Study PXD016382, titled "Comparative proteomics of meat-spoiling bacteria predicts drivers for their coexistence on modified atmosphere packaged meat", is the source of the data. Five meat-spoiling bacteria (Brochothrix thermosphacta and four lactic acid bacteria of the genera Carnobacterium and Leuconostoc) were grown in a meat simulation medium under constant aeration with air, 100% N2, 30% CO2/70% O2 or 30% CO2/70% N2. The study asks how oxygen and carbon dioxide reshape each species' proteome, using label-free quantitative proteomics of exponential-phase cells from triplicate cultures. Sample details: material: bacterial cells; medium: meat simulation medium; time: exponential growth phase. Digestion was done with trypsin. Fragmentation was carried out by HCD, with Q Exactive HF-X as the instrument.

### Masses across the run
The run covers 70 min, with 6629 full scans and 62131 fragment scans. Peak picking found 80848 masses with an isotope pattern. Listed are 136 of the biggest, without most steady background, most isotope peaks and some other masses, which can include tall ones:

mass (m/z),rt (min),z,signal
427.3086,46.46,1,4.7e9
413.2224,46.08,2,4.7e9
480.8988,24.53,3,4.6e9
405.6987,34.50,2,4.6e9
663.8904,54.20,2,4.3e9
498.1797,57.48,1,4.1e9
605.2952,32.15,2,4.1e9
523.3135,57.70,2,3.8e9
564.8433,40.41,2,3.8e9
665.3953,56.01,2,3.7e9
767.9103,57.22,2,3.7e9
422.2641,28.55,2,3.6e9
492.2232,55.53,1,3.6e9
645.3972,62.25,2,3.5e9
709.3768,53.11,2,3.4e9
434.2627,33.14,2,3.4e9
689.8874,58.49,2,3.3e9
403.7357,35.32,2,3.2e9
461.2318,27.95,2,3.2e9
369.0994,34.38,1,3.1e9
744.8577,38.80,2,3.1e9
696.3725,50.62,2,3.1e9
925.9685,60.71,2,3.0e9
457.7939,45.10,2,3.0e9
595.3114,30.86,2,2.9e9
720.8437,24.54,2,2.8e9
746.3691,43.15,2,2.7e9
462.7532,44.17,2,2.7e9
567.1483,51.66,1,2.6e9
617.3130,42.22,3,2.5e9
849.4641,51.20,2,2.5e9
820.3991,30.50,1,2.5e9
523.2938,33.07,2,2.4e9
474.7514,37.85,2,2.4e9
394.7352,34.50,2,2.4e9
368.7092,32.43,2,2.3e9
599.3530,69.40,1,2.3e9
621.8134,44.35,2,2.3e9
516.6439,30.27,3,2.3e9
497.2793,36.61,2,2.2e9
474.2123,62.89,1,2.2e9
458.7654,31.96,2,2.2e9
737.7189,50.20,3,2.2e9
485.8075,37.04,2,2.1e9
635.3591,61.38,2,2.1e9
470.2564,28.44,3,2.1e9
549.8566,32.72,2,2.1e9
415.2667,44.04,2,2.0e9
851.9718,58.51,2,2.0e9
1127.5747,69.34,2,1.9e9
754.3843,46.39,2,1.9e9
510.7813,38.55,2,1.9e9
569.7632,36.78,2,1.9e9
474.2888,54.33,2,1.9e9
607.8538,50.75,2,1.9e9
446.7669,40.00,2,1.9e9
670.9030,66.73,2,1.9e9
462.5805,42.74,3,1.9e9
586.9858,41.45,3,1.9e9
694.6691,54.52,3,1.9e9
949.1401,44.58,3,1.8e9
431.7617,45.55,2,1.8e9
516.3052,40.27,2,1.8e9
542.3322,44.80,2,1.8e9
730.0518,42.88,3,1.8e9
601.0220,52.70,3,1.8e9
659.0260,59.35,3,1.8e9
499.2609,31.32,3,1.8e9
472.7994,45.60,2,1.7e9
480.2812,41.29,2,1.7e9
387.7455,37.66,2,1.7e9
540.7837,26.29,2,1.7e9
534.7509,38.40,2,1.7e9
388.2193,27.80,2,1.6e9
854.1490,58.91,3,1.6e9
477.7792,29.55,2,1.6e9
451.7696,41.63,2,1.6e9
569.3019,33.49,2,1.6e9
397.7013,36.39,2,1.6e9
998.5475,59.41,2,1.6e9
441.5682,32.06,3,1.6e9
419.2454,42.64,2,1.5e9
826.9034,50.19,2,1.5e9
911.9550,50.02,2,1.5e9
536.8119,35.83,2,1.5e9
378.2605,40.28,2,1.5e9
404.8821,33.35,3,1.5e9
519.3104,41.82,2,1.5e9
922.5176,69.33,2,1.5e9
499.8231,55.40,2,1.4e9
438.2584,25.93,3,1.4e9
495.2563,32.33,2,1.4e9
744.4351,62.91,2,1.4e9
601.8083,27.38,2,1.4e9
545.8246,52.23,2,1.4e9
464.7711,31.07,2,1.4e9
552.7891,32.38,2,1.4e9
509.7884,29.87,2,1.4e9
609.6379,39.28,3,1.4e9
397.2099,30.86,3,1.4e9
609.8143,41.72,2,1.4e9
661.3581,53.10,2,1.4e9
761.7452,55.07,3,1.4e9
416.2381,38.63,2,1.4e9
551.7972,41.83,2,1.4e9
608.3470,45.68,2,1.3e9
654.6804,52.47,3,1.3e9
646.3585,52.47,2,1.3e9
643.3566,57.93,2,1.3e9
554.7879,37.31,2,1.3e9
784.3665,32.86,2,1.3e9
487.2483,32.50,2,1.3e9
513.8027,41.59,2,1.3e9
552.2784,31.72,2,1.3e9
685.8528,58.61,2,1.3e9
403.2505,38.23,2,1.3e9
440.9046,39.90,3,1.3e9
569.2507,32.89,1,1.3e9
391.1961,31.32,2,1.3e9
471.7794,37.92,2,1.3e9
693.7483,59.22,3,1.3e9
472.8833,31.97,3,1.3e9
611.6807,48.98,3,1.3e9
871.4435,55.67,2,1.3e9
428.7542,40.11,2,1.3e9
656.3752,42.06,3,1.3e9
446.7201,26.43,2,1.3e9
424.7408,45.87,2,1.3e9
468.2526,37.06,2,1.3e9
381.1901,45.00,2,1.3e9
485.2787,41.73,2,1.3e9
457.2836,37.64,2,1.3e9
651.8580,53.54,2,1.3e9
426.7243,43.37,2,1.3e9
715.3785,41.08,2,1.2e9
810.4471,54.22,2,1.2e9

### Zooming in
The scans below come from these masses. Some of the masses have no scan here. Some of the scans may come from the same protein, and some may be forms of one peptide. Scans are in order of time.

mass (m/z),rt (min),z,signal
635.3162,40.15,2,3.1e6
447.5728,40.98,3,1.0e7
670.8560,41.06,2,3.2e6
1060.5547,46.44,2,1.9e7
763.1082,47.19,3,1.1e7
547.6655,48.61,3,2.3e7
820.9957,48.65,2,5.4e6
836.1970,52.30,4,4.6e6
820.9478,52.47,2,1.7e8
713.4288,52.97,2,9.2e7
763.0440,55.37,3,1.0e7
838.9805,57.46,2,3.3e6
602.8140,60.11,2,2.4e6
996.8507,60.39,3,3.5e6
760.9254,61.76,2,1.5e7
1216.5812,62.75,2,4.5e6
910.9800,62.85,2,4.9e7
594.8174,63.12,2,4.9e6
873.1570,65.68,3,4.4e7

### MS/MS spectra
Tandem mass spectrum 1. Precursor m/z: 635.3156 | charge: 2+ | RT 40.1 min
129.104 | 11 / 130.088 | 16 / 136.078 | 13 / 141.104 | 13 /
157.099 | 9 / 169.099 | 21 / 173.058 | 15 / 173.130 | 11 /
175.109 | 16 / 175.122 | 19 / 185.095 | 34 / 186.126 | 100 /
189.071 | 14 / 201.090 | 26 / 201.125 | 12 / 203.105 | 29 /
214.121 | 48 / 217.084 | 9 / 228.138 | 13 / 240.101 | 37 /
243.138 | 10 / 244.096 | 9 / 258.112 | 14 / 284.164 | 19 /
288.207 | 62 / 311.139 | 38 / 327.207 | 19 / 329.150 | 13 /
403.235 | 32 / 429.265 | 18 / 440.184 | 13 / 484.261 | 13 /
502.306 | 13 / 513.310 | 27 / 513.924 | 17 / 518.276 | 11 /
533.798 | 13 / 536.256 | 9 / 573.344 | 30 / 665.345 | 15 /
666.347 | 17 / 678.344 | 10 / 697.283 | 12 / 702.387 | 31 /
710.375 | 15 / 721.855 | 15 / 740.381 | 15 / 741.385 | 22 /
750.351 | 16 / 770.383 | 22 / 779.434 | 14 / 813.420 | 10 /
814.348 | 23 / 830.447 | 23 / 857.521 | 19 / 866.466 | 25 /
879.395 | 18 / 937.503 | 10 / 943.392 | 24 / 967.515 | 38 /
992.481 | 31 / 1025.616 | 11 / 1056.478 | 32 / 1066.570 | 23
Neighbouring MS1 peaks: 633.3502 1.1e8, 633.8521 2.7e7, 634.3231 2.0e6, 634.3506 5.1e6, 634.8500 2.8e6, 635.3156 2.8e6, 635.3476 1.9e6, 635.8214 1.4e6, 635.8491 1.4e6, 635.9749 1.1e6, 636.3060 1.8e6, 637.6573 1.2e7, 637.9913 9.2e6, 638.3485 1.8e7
Putative peptide: (pyro)-QQAEQEAVDIR
Conf.: 0.99
Also possible: nothing close
Ions assigned:
175.12: y1
240.10: b2
288.21: y2
311.14: b3
329.15: internal QAE
403.24: y3
440.18: b4
502.31: y4
573.34: y5
697.28: b6
702.39: y6
813.42: y7-NH3
830.45: y7
Further peaks fit a co-eluting peptide: NVLEYDDVM(ox)R (2+), giving b2 214.12, b3 327.21, y4 536.26, y6 814.35, y7 943.39, y8 1056.48

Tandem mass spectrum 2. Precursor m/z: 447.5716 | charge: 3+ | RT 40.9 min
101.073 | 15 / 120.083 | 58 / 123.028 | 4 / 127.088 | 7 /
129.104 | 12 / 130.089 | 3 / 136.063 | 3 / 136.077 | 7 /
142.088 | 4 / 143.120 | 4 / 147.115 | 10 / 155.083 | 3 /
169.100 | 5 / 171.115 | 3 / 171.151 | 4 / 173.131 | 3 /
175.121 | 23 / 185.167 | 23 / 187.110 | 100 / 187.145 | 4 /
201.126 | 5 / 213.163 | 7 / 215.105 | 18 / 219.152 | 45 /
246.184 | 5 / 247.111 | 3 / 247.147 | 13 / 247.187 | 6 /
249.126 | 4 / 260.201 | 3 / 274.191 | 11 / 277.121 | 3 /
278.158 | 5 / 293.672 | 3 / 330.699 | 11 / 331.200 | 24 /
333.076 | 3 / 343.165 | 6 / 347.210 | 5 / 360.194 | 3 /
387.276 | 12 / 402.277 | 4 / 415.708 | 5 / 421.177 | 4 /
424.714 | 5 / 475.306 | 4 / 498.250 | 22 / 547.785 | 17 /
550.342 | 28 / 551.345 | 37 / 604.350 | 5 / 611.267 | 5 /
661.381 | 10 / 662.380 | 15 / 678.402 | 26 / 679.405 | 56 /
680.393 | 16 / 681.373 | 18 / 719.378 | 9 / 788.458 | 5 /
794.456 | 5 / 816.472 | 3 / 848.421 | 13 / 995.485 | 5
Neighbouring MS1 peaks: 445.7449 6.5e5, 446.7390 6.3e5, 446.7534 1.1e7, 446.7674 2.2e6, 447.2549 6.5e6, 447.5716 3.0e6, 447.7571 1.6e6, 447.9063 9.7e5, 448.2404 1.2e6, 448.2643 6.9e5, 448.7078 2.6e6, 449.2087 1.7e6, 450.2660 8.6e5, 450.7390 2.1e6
Putative peptide: FVVFEDEKTAR
Conf.: 0.99
Also possible: nothing close
Ions assigned:
120.08: Imm-F
175.12: y1
219.15: a2
247.15: b2
293.67: y5-H2O^2
347.21: y3
360.19: y6^2
415.71: y7-H2O^2
424.71: y7^2
475.31: y4
498.25: y8^2
547.79: y9^2
604.35: y5
719.38: y6
848.42: y7
995.49: y8

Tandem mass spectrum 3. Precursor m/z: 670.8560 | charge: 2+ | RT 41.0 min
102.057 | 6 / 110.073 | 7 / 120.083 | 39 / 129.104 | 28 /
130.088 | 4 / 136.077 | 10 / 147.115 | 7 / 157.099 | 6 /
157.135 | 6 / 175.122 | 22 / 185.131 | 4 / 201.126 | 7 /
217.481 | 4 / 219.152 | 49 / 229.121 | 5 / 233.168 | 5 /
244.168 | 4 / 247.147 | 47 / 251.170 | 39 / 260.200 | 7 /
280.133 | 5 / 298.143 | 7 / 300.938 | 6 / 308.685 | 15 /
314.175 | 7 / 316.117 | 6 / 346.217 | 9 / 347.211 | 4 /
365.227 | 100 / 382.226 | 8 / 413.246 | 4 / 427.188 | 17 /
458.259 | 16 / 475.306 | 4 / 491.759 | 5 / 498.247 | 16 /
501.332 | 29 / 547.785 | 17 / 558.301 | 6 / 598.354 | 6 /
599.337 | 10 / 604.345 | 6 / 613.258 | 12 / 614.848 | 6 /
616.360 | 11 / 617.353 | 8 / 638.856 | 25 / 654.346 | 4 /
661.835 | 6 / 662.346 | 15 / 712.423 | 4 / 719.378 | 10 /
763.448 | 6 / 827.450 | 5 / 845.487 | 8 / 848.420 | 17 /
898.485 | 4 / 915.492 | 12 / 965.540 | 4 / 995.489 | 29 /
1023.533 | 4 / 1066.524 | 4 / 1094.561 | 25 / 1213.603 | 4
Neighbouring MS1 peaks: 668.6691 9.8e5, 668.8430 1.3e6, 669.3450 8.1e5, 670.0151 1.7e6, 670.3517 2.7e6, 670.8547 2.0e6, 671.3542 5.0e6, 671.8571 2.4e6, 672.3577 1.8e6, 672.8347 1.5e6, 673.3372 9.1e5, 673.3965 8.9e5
Same neutral mass as scan 2, at another charge and at about the same time. Recurring here: that scan's y3, y4, y5, y6, y7, y8, y8^2 and y9^2.
Putative peptide: FVVFEDEKTAR
Conf.: 0.99
Also possible: nothing close
Ions assigned:
102.06: Imm-E
120.08: Imm-F
175.12: y1
219.15: a2
247.15: b2
346.22: b3
347.21: y3
475.31: y4
498.25: y8^2
547.79: y9^2
604.35: y5
662.35: p-NH3^2
719.38: y6
848.42: y7
995.49: y8
1094.56: y9

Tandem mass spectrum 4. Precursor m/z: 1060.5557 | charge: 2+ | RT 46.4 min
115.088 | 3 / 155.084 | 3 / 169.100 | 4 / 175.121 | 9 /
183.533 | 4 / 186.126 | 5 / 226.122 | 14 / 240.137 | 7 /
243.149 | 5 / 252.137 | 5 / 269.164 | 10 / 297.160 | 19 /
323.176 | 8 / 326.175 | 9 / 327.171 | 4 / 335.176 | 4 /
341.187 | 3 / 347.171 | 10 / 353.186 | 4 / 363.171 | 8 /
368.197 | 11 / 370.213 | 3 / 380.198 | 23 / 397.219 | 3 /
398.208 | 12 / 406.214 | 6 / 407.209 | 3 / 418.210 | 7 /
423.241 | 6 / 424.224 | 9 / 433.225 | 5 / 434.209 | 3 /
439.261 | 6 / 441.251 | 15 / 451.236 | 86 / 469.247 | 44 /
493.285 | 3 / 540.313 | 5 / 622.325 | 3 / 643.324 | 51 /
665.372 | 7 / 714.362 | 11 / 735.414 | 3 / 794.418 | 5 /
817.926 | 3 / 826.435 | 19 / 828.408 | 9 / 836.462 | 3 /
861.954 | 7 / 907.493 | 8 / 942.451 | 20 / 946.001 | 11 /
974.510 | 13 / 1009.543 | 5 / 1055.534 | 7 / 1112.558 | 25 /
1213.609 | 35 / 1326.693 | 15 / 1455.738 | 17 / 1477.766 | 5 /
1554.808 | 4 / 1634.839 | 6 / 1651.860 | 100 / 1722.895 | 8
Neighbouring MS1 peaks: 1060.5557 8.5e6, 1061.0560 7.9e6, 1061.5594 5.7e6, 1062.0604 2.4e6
Putative peptide: TAGPAAPVEITGLNNAPQAGDR
Conf.: 0.99
Also possible: nothing close
Ions assigned:
155.08: b2-H2O
169.10: internal PA
175.12: y1
226.12: internal PQ
240.14: internal PAA
297.16: internal APQ
326.18: internal PVE
327.17: b4
347.17: y3
368.20: internal APQA
370.21: a5
380.20: b5-H2O
398.21: b5
418.21: y4
439.26: internal PVEI
441.25: a6
451.24: b6-H2O
469.25: b6
540.31: internal PVEIT
643.32: y6
665.37: b8
714.36: y7
794.42: b9
817.93: y16-NH3^2
826.44: y16^2
828.41: y8
861.95: y17^2
907.49: b10
942.45: y9
946.00: y19^2
974.51: y20^2
1055.53: y10
1112.56: y11
1213.61: y12
1326.69: y13
1455.74: y14
1554.81: y15
1634.84: y16-NH3
1651.86: y16
1722.90: y17

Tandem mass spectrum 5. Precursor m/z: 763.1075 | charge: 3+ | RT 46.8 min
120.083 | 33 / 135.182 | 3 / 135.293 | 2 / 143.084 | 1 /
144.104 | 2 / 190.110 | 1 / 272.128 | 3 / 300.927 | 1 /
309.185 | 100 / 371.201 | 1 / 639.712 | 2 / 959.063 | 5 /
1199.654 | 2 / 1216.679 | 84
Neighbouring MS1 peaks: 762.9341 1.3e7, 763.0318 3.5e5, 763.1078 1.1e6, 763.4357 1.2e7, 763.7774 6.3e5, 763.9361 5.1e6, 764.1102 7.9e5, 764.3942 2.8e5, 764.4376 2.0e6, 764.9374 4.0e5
Putative peptide: AAEVPIIVAVNKVDKPGANPER
Conf.: 0.60
Also possible: nothing close
Ions assigned:
143.08: b2
272.13: b3
959.06: y18^2

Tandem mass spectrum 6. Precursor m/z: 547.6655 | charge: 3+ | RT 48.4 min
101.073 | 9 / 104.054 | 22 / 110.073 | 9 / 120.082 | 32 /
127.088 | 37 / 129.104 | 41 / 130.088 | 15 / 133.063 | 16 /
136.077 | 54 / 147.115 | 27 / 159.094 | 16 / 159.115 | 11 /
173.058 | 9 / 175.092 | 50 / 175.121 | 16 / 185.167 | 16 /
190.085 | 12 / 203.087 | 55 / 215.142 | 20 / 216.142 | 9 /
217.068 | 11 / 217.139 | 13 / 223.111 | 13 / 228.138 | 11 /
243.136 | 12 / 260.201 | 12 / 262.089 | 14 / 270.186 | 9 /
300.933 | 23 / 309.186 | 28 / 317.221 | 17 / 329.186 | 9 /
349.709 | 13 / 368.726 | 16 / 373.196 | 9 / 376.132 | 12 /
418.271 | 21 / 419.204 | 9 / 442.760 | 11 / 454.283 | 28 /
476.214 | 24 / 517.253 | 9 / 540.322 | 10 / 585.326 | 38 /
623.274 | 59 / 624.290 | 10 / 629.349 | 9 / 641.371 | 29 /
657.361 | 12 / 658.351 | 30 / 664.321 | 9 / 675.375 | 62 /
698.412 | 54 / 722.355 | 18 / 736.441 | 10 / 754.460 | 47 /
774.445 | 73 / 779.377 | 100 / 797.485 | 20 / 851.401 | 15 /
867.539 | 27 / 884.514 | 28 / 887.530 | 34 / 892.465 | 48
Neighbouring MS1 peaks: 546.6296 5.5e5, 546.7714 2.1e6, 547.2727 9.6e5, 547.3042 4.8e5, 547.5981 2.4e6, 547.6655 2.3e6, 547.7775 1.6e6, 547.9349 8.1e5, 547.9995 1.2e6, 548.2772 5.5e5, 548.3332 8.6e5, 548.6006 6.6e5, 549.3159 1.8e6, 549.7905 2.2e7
Putative peptide: SKGPVATLLVQEGTLK
Conf.: 0.99
Also possible: nothing close
Ions assigned:
101.07: Imm-Q
129.10: y1-H2O
130.09: y1-NH3
147.12: y1
260.20: y2
329.19: y6-H2O^2
368.73: b8-H2O^2
418.27: y4
540.32: b6
641.37: b7
657.36: y6-H2O
658.35: y6-NH3
675.38: y6
736.44: b8-H2O
754.46: b8
774.45: y7
867.54: b9
887.53: y8
Further peaks fit a co-eluting peptide: M(ox)NNMSYSVLMHGLK (3+), giving b2 262.09, y3 317.22, b3 376.13, y4 454.28, y5 585.33, y6 698.41, y7 797.49, y8 884.51

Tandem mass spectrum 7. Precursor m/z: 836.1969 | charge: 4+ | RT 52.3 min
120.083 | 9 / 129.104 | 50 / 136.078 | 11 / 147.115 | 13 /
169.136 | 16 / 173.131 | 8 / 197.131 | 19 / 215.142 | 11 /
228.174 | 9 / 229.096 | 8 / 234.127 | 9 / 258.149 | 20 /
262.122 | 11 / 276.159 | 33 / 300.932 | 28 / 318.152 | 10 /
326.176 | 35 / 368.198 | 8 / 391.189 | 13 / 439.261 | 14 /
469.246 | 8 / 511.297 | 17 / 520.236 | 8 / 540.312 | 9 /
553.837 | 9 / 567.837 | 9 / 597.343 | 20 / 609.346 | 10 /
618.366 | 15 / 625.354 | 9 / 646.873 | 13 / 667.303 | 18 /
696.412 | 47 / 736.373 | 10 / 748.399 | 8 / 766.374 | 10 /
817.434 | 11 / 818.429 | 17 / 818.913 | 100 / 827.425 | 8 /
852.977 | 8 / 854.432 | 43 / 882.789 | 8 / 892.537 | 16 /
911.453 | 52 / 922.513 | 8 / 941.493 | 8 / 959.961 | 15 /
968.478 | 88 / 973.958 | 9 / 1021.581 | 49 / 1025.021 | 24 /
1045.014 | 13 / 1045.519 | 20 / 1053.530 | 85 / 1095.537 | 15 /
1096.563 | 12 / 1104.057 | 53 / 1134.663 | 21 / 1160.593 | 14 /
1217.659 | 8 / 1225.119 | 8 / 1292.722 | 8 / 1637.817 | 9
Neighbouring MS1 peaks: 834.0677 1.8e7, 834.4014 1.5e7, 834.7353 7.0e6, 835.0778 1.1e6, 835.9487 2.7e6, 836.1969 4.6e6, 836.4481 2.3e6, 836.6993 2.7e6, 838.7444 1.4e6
Putative peptide: VKTAGPAAPVEITGLNNAPQAGDRFVVFEDEK as its M+1 isotope
Conf.: 0.99
Also possible: nothing close
Ions assigned:
120.08: Imm-F
129.10: y1-H2O
147.12: y1
169.14: internal PV-CO
197.13: internal PV
215.14: internal IT
228.17: b2
229.10: internal NN
258.15: y2-H2O
276.16: y2
326.18: internal PVE
368.20: internal APQA
391.19: y3
439.26: internal PVEI
511.30: b11^2
520.24: y4
540.31: internal PVEIT
567.84: b12^2
618.37: b13^2
646.87: b14^2
667.30: y5
696.41: b8
736.37: y20^3
766.37: y6
818.91: y14^2
852.98: b18^2
854.43: y15^2
892.54: b10
911.45: y16^2
959.96: y17-NH3^2
968.48: y17^2
1021.58: b11
1025.02: y18^2
1045.01: y19-NH3^2
1045.52: y19-NH3^2+i
1053.53: y19^2
1095.54: y20-NH3^2
1104.06: y20^2
1134.66: b12
1160.59: y21^2
1225.12: y22^2

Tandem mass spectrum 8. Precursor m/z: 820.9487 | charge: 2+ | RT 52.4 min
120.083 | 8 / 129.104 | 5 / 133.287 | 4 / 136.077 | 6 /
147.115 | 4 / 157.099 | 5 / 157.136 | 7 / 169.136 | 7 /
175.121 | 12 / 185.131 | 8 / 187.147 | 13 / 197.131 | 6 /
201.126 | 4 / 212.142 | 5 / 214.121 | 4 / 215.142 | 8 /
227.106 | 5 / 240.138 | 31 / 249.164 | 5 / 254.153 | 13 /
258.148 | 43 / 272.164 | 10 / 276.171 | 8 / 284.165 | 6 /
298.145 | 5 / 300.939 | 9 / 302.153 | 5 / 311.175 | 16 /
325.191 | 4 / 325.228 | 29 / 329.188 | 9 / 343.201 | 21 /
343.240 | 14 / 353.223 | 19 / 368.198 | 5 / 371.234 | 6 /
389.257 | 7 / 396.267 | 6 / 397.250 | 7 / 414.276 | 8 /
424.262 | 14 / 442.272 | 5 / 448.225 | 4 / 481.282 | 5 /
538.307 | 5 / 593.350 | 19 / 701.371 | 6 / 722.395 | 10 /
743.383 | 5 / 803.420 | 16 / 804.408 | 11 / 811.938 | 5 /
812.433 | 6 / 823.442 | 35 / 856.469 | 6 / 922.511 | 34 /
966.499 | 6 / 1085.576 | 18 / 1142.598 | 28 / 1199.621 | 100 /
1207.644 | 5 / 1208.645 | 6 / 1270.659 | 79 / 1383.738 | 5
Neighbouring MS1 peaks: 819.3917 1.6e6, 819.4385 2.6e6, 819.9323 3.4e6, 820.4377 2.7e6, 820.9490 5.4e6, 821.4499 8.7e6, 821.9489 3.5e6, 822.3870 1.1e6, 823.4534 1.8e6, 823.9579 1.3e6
Putative peptide: VGTIAGGYVTEGFITR
Conf.: 0.99
Also possible: nothing close
Ions assigned:
120.08: Imm-F
129.10: a2
136.08: Imm-Y
157.10: b2
157.14: internal IA-CO
175.12: y1
185.13: internal IA
187.15: internal TI-CO
197.13: internal TI-H2O
201.13: internal VT
215.14: internal TI
240.14: b3-H2O
254.15: internal GTI-H2O
258.15: b3
272.16: internal GTI
276.17: y2
343.20: internal GTIA
343.24: a4
353.22: b4-H2O
371.23: b4
389.26: y3
414.28: a5
424.26: b5-H2O
442.27: b5
481.28: b6-H2O
538.31: b7-H2O
593.35: y5
701.37: b8-H2O
722.40: y6
811.94: p-H2O^2
812.43: p-NH3^2
823.44: y7
922.51: y8
1085.58: y9
1142.60: y10
1199.62: y11
1270.66: y12
1383.74: y13

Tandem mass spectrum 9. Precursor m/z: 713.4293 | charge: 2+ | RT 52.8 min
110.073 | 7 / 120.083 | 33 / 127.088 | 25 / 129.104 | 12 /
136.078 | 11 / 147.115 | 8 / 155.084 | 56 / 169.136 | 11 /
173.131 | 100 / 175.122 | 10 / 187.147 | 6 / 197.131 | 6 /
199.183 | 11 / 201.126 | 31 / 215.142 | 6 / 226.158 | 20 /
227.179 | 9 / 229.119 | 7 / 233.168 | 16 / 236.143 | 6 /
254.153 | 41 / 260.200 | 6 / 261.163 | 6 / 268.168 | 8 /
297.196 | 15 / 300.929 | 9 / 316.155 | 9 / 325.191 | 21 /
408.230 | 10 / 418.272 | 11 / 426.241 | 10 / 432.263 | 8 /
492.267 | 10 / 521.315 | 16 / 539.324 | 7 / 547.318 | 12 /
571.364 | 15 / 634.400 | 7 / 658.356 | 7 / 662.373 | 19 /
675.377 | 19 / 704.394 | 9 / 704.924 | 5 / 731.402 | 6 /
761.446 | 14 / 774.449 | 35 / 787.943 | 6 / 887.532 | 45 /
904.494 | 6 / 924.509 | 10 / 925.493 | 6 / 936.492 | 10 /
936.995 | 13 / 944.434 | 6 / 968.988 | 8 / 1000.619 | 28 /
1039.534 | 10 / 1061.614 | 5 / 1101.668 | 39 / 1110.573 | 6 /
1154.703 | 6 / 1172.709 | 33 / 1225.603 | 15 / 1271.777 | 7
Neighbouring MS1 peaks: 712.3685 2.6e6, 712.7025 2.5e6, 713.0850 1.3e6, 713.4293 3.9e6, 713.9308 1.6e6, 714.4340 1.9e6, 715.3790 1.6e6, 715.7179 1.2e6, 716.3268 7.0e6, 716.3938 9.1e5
Compared with scan 6, this peptide measures about 215.13 Da lighter. The peaks in common include that scan's y1, y2, y4, y6, y7 and y8. Shifted by that mass: scan 6's b6 to 325.19 (b4 here), b7 to 426.24 (b5 here), b8 to 539.32 (b6 here).
Putative peptide: GPVATLLVQEGTLK
Conf.: 0.99
Also possible: nothing close
Ions assigned:
127.09: a2
129.10: y1-H2O
147.12: y1
155.08: b2
169.14: internal PV-CO
187.15: internal TL-CO
197.13: internal PV
199.18: internal LL-CO
215.14: internal TL
226.16: a3
227.18: internal LL
236.14: b3-H2O
254.15: b3
260.20: y2
268.17: internal PVA
297.20: a4
325.19: b4
408.23: b5-H2O
418.27: y4
426.24: b5
521.32: b6-H2O
539.32: b6
547.32: y5
634.40: b7-H2O
658.36: y6-NH3
675.38: y6
774.45: y7
887.53: y8
1000.62: y9
1101.67: y10
1154.70: y11-H2O
1172.71: y11
1271.78: y12

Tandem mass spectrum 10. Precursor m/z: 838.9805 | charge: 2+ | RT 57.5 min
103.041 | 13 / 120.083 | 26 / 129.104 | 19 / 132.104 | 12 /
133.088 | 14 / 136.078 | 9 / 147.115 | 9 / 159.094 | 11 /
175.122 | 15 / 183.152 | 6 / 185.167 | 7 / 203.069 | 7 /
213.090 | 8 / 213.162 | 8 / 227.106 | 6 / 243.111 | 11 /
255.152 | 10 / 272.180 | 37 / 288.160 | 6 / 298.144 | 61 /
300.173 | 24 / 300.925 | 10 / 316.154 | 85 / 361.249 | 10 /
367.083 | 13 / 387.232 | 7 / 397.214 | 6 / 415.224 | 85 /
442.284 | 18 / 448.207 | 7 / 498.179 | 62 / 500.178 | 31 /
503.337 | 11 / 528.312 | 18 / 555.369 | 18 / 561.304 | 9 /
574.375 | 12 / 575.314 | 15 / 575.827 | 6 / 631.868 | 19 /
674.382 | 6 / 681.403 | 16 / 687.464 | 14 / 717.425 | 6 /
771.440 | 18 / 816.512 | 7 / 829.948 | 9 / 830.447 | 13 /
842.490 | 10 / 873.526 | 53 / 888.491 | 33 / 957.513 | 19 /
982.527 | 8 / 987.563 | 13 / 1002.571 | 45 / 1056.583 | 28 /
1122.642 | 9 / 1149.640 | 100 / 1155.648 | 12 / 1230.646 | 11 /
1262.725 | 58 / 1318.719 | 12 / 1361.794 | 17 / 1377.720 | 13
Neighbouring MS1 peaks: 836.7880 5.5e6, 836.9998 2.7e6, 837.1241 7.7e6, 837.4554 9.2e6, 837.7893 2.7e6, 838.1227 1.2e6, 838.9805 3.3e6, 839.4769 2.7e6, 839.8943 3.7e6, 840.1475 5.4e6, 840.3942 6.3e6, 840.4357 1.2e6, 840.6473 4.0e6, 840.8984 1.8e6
Putative peptide: DSIVIFEGELASLKR
Conf.: 0.99
Also possible: nothing close
Ions assigned:
120.08: Imm-F
175.12: y1
185.17: internal IV-CO
203.07: b2
213.16: internal IV
288.16: a3
298.14: b3-H2O
316.15: b3
397.21: b4-H2O
415.22: b4
503.34: y4
528.31: b5
574.38: y5
631.87: y11^2
681.40: y12^2
687.46: y6
816.51: y7
873.53: y8
1002.57: y9
1149.64: y10
1262.73: y11
1361.79: y12
Further peaks fit a co-eluting peptide: WLFDQVGNGEAVTLK (2+), giving y1 147.12, b2 300.17, y3 361.25, y7 717.43, y9 888.49, y10 987.56, y12 1230.65, y13 1377.72

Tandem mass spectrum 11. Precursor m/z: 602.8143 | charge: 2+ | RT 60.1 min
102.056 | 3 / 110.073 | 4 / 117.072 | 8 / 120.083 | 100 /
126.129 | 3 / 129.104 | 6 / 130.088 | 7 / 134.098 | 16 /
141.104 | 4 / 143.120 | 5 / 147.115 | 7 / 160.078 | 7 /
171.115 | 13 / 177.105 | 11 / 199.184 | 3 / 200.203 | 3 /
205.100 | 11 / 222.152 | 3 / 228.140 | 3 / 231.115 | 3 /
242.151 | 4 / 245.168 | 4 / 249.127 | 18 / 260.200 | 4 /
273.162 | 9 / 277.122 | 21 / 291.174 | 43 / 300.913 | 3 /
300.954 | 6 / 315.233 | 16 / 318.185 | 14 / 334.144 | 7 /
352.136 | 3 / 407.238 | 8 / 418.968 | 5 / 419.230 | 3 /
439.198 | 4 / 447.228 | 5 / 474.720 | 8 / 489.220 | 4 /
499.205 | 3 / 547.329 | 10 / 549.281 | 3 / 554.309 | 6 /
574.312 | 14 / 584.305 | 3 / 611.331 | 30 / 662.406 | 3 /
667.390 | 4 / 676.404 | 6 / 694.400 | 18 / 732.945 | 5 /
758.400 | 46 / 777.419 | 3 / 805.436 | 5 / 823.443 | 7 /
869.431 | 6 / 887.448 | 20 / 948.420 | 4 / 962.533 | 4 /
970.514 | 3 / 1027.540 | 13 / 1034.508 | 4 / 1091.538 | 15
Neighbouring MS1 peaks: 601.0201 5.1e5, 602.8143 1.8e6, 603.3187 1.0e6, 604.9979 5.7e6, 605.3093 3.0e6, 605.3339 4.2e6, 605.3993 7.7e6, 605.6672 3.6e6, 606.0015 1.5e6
Putative peptide: LGFEFGFM(ox)IK
Conf.: 0.99
Also possible: nothing close
Ions assigned:
102.06: Imm-E
120.08: Imm-F
129.10: y1-H2O
130.09: y1-NH3
143.12: a2
147.12: y1
171.12: b2
177.11: internal GF-CO
205.10: internal GF
249.13: internal FE-CO
260.20: y2
277.12: internal FE
318.19: b3
334.14: internal GFE
352.14: internal GFM(ox)
407.24: y3
447.23: b4
499.21: internal FGFM(ox)
547.33: y5-CH4SO
554.31: y4
611.33: y5
694.40: y6-CH4SO
758.40: y6
823.44: y7-CH4SO
869.43: y7-H2O
887.45: y7
970.51: y8-CH4SO
1027.54: y9-CH4SO
1034.51: y8
1091.54: y9

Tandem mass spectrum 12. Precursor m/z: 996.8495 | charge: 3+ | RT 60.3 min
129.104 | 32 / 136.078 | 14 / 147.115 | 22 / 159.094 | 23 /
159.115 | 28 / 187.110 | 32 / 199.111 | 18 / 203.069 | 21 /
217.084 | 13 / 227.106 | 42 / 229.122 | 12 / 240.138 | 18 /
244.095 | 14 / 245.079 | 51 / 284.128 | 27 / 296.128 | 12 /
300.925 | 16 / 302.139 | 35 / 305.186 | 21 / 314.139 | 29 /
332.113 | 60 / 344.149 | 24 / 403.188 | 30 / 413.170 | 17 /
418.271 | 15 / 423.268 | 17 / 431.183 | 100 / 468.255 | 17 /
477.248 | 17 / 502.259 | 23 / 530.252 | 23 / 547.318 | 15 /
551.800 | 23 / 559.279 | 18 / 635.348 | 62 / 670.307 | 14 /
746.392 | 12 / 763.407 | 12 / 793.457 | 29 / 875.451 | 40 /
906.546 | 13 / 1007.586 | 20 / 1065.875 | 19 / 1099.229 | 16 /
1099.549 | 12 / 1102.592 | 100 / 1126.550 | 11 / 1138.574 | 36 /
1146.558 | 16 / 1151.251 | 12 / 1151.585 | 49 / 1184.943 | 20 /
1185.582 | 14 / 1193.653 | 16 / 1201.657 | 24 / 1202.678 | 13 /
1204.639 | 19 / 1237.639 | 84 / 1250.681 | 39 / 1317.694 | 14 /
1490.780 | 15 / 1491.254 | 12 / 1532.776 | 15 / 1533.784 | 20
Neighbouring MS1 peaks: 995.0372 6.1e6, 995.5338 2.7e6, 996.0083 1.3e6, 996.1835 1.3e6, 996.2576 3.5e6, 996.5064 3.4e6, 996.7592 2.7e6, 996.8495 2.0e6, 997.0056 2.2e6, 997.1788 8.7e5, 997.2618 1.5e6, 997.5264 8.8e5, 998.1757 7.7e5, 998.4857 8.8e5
Putative peptide: VMQELTEHGLVPESWGGETIFVEISAK as its M+2 isotope
Conf.: 0.90
Also possible: nothing close
Ions assigned:
129.10: y1-H2O
147.12: y1
159.09: Imm-W
244.10: internal GGE
296.13: internal PES-H2O
305.19: y3
314.14: internal PES
418.27: y4
547.32: y5
793.46: y7
875.45: y16^2
906.55: y8
1007.59: y9
1138.57: b10
1193.65: y11
1237.64: b11
1250.68: y12
1532.78: b14-H2O
1533.78: b14-H2O+i

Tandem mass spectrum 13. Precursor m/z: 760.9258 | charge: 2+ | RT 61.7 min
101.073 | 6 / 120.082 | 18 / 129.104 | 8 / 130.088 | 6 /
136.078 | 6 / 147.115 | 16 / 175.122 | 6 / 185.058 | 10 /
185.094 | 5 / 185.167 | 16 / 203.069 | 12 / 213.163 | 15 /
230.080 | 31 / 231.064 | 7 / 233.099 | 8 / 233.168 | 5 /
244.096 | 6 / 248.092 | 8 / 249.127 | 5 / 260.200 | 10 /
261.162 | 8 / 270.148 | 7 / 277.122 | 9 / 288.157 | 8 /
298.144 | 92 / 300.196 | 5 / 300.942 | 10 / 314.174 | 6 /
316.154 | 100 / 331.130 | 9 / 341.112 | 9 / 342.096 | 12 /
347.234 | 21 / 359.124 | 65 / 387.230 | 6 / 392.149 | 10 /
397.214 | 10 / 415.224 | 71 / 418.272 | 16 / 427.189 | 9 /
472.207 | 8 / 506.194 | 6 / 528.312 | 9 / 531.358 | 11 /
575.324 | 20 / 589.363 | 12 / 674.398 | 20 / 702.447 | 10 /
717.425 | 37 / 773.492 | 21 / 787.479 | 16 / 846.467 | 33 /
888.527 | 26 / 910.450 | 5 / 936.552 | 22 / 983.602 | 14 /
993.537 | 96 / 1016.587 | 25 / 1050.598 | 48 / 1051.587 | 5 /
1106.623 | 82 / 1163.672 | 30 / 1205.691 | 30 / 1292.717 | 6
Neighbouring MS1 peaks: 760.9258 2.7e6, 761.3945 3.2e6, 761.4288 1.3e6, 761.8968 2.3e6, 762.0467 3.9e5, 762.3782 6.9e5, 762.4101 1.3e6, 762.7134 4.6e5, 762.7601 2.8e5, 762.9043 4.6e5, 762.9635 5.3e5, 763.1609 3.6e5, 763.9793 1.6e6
Compared with scan 10, the neutral mass is about 156.11 Da lighter. Recurring here: scan 10's b2, b3, b4 and b5. Shifted by that mass: that scan's y4 to 347.23 (y3 here), y5 to 418.27 (y4 here), y6 to 531.36 (y5 here), y8 to 717.43 (y7 here), y9 to 846.47 (y8 here).
Putative peptide: DSIVIFEGELASLK
Conf.: 0.99
Also possible: nothing close
Ions assigned:
120.08: Imm-F
129.10: y1-H2O
130.09: y1-NH3
147.12: y1
185.06: b2-H2O
185.17: internal IV-CO
203.07: b2
213.16: internal IV
233.17: internal IF-CO
249.13: internal FE-CO
260.20: y2
261.16: internal IF
277.12: internal FE
288.16: a3
298.14: b3-H2O
300.20: internal SIV
314.17: internal ELA
316.15: b3
347.23: y3
387.23: a4
397.21: b4-H2O
415.22: b4
418.27: y4
528.31: b5
531.36: y5
717.43: y7
846.47: y8
993.54: y9
1106.62: y10
1205.69: y11

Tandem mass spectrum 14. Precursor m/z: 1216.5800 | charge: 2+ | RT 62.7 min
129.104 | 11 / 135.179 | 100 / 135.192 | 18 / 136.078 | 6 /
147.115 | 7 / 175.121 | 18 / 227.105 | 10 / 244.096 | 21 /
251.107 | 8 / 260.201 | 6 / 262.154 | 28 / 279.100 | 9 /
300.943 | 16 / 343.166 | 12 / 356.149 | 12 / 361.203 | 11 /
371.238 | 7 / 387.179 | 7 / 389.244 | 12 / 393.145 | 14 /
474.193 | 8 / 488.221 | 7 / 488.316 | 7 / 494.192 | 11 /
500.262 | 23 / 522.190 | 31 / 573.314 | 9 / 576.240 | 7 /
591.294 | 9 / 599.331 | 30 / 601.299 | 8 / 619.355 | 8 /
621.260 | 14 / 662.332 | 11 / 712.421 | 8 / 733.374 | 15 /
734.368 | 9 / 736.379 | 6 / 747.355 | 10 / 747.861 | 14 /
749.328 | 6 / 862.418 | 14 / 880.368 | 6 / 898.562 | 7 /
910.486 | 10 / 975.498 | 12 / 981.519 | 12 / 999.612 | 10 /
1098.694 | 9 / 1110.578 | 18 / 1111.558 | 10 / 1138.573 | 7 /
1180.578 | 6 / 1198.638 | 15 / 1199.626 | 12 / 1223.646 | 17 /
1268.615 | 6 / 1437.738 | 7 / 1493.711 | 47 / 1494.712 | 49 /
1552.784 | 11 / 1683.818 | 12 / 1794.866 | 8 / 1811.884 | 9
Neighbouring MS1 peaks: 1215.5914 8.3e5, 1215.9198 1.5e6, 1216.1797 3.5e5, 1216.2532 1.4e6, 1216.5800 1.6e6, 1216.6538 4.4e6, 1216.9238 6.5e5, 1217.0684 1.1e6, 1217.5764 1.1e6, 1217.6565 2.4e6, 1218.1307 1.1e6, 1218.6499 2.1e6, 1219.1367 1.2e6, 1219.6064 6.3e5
Putative peptide: DYNEVQMDDVIEAYQMVEIK
Conf.: 0.90
Also possible: nothing close
Ions assigned:
129.10: y1-H2O
136.08: Imm-Y
147.12: y1
251.11: a2
260.20: y2
279.10: b2
343.17: internal NEV
371.24: y3-H2O
389.24: y3
393.15: b3
488.22: internal EVQM
488.32: y4
494.19: a4
522.19: b4
619.36: y5
621.26: b5
749.33: b6
880.37: b7
910.49: y7
981.52: y8
1110.58: y9
1223.65: y10
1437.74: y12
1552.78: y13
1683.82: y14
1794.87: y15-NH3
1811.88: y15
Further peaks fit a co-eluting peptide: MKAEIYTNDLGTDIQETDIPEEYLEAATEWR (3+), giving y1 175.12, y2 361.20, b5 573.31, y4 591.29, y5 662.33, y6 733.37, b6 736.38, y7 862.42, y8 975.50, y9 1138.57, y12 1493.71

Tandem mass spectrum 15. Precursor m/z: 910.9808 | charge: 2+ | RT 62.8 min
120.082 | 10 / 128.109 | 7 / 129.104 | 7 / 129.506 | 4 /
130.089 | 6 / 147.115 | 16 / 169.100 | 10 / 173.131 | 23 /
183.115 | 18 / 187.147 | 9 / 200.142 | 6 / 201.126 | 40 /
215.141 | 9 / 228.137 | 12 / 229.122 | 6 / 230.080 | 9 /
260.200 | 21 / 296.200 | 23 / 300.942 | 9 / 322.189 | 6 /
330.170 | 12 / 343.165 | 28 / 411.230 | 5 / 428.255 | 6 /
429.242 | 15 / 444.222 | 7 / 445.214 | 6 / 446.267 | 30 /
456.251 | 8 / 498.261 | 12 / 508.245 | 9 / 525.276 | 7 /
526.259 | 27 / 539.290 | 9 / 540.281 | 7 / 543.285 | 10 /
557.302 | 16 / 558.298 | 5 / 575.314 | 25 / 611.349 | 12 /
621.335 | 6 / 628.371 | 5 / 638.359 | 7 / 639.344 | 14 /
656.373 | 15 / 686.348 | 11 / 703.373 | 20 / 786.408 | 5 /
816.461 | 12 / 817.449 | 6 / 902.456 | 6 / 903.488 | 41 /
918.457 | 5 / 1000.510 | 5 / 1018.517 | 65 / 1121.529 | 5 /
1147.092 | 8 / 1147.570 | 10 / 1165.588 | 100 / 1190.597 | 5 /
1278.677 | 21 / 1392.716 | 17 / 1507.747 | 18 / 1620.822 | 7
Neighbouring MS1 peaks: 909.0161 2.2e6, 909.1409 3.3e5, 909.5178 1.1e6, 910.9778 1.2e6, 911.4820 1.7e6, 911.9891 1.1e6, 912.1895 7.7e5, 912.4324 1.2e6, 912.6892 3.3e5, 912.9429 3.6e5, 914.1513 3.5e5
Putative peptide: VTLDNLFDSLQEGELK
Conf.: 0.99
Also possible: nothing close
Ions assigned:
120.08: Imm-F
129.10: y1-H2O
130.09: y1-NH3
147.12: y1
173.13: a2
183.12: b2-H2O
187.15: internal TL-CO
200.14: internal NL-CO
201.13: b2
215.14: internal TL
228.14: internal NL
229.12: internal LD
230.08: internal DN
260.20: y2
296.20: b3-H2O
330.17: internal TLD
343.17: internal LDN
411.23: b4-H2O
428.26: y4-H2O
429.24: b4
446.27: y4
456.25: internal LDNL
525.28: b5-H2O
526.26: b5-NH3
543.29: b5
557.30: y5-H2O
575.31: y5
628.37: a6
638.36: b6-H2O
639.34: b6-NH3
656.37: b6
686.35: y6-NH3
703.37: y6
786.41: b7-NH3
816.46: y7
902.46: p-NH3^2
903.49: y8
918.46: b8
1000.51: y9-H2O
1018.52: y9
1147.57: y10-H2O
1165.59: y10
1278.68: y11
1392.72: y12
1507.75: y13
1620.82: y14

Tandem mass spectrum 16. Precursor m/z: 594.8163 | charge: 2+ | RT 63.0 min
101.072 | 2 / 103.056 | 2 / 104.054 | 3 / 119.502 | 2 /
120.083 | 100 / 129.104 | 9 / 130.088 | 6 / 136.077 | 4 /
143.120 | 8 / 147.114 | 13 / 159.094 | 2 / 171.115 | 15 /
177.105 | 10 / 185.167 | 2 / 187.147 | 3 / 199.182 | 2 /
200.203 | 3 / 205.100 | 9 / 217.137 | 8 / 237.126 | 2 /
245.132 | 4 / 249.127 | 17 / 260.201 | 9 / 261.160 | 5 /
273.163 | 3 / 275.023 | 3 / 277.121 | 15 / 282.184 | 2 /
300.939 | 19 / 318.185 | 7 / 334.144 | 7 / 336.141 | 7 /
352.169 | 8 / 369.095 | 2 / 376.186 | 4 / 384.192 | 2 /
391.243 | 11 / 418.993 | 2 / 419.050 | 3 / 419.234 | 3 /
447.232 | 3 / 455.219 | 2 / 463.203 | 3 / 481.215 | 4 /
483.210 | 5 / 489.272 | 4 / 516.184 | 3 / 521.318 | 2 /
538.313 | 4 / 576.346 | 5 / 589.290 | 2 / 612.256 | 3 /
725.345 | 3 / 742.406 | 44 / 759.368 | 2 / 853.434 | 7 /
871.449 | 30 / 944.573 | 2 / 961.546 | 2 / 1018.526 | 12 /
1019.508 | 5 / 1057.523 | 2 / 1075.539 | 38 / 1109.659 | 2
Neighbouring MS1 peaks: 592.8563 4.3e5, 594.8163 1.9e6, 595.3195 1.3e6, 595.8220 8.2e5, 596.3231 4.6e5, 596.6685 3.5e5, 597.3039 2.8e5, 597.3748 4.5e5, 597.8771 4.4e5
Compared with scan 11, this peptide measures about 16.00 Da lighter. Shared peaks include that scan's b2, b3, b4, y1 and y2. Moved by the same mass: scan 11's y3 to 391.24, y4 to 538.31, y6 to 742.41, y7 to 871.45, y8 to 1018.53.
Putative peptide: LGFEFGFMIK
Conf.: 0.99
Also possible: nothing close
Ions assigned:
104.05: Imm-M
120.08: Imm-F
129.10: y1-H2O
130.09: y1-NH3
143.12: a2
147.11: y1
171.12: b2
177.11: internal GF-CO
205.10: internal GF
249.13: internal FE-CO
260.20: y2
277.12: internal FE
318.19: b3
334.14: internal GFE
336.14: internal GFM
352.17: internal FGF
391.24: y3
419.23: a4
447.23: b4
481.22: internal GFEF
483.21: internal FGFM
538.31: y4
742.41: y6
853.43: y7-H2O
871.45: y7
1018.53: y8
1057.52: y9-H2O
1075.54: y9

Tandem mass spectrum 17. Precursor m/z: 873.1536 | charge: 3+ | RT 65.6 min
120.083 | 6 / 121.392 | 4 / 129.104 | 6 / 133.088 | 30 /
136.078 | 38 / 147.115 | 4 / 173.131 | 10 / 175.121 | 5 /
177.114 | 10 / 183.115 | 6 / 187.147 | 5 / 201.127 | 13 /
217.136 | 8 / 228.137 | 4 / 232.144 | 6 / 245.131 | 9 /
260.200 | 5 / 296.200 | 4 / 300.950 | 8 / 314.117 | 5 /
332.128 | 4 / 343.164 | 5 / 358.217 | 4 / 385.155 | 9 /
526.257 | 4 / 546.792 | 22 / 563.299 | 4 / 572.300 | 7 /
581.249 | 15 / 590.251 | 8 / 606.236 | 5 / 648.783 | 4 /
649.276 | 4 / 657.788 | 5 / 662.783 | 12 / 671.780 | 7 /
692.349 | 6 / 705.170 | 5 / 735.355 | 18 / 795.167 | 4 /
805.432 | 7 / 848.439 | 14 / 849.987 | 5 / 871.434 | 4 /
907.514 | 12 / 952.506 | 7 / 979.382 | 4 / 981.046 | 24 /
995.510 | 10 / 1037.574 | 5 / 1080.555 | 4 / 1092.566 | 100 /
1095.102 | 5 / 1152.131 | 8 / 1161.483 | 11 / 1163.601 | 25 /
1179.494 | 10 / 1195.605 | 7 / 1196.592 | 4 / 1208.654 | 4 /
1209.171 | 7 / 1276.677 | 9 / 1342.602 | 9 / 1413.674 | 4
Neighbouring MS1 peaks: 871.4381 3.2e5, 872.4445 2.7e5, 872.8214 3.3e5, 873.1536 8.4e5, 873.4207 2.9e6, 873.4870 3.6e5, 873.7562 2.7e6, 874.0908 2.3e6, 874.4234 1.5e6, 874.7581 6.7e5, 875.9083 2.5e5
Putative peptide: VTLDNLFDSLQEGELKEVNVIIK as its M+1 isotope
Conf.: 0.70
Also possible: VTLDN(deam)LFDSLQEGELKEVNVIIK, probability 0.20
The extra dalton could be deamidation or an isotope peak.
Ions assigned, taking the likeliest candidate:
120.08: Imm-F
129.10: y1-H2O
147.12: y1
173.13: a2
183.12: b2-H2O
187.15: y3^2
201.13: b2
260.20: y2
296.20: b3-H2O
526.26: b5-NH3
849.99: y15^2
907.51: y16^2
981.05: y17^2
1037.57: y18^2
1152.13: y20^2
1208.65: y21^2

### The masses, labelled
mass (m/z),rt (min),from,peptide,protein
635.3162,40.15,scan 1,(pyro)-QQAEQEAVDIR,infB
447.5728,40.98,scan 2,FVVFEDEKTAR,infB
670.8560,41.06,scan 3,FVVFEDEKTAR,infB
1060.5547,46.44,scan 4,TAGPAAPVEITGLNNAPQAGDR,infB
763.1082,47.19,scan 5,AAEVPIIVAVNKVDKPGANPER (uncertain),"infB, if the peptide is right"
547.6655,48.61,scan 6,SKGPVATLLVQEGTLK,infB
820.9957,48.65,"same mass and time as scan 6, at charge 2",SKGPVATLLVQEGTLK,infB
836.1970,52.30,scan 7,VKTAGPAAPVEITGLNNAPQAGDRFVVFEDEK as its M+1 isotope,infB
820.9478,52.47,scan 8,VGTIAGGYVTEGFITR,infB
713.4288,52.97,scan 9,GPVATLLVQEGTLK,infB
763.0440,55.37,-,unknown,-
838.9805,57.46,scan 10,DSIVIFEGELASLKR,infB
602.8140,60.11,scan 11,LGFEFGFM(ox)IK,infB
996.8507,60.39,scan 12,VMQELTEHGLVPESWGGETIFVEISAK as its M+2 isotope,infB
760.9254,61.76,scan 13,DSIVIFEGELASLK,infB
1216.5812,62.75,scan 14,DYNEVQMDDVIEAYQMVEIK,infB
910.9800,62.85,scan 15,VTLDNLFDSLQEGELK,infB
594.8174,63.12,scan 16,LGFEFGFMIK,infB
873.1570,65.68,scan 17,VTLDNLFDSLQEGELKEVNVIIK as its M+1 isotope (uncertain),infB

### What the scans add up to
- Scans 1, 2, 3, 4, 6, 7, 8, 9, 10, 11, 12, 13, 14, 15, 16 and 17: 14 peptides of Translation initiation factor IF-2 (infB, A0AAW9JZQ6). These scans cover residues 447-473, 514-529, 554-588, 609-631, 693-703, 746-761, 770-784 and 794-823 of its 825 residues. Scan 5 may belong here too.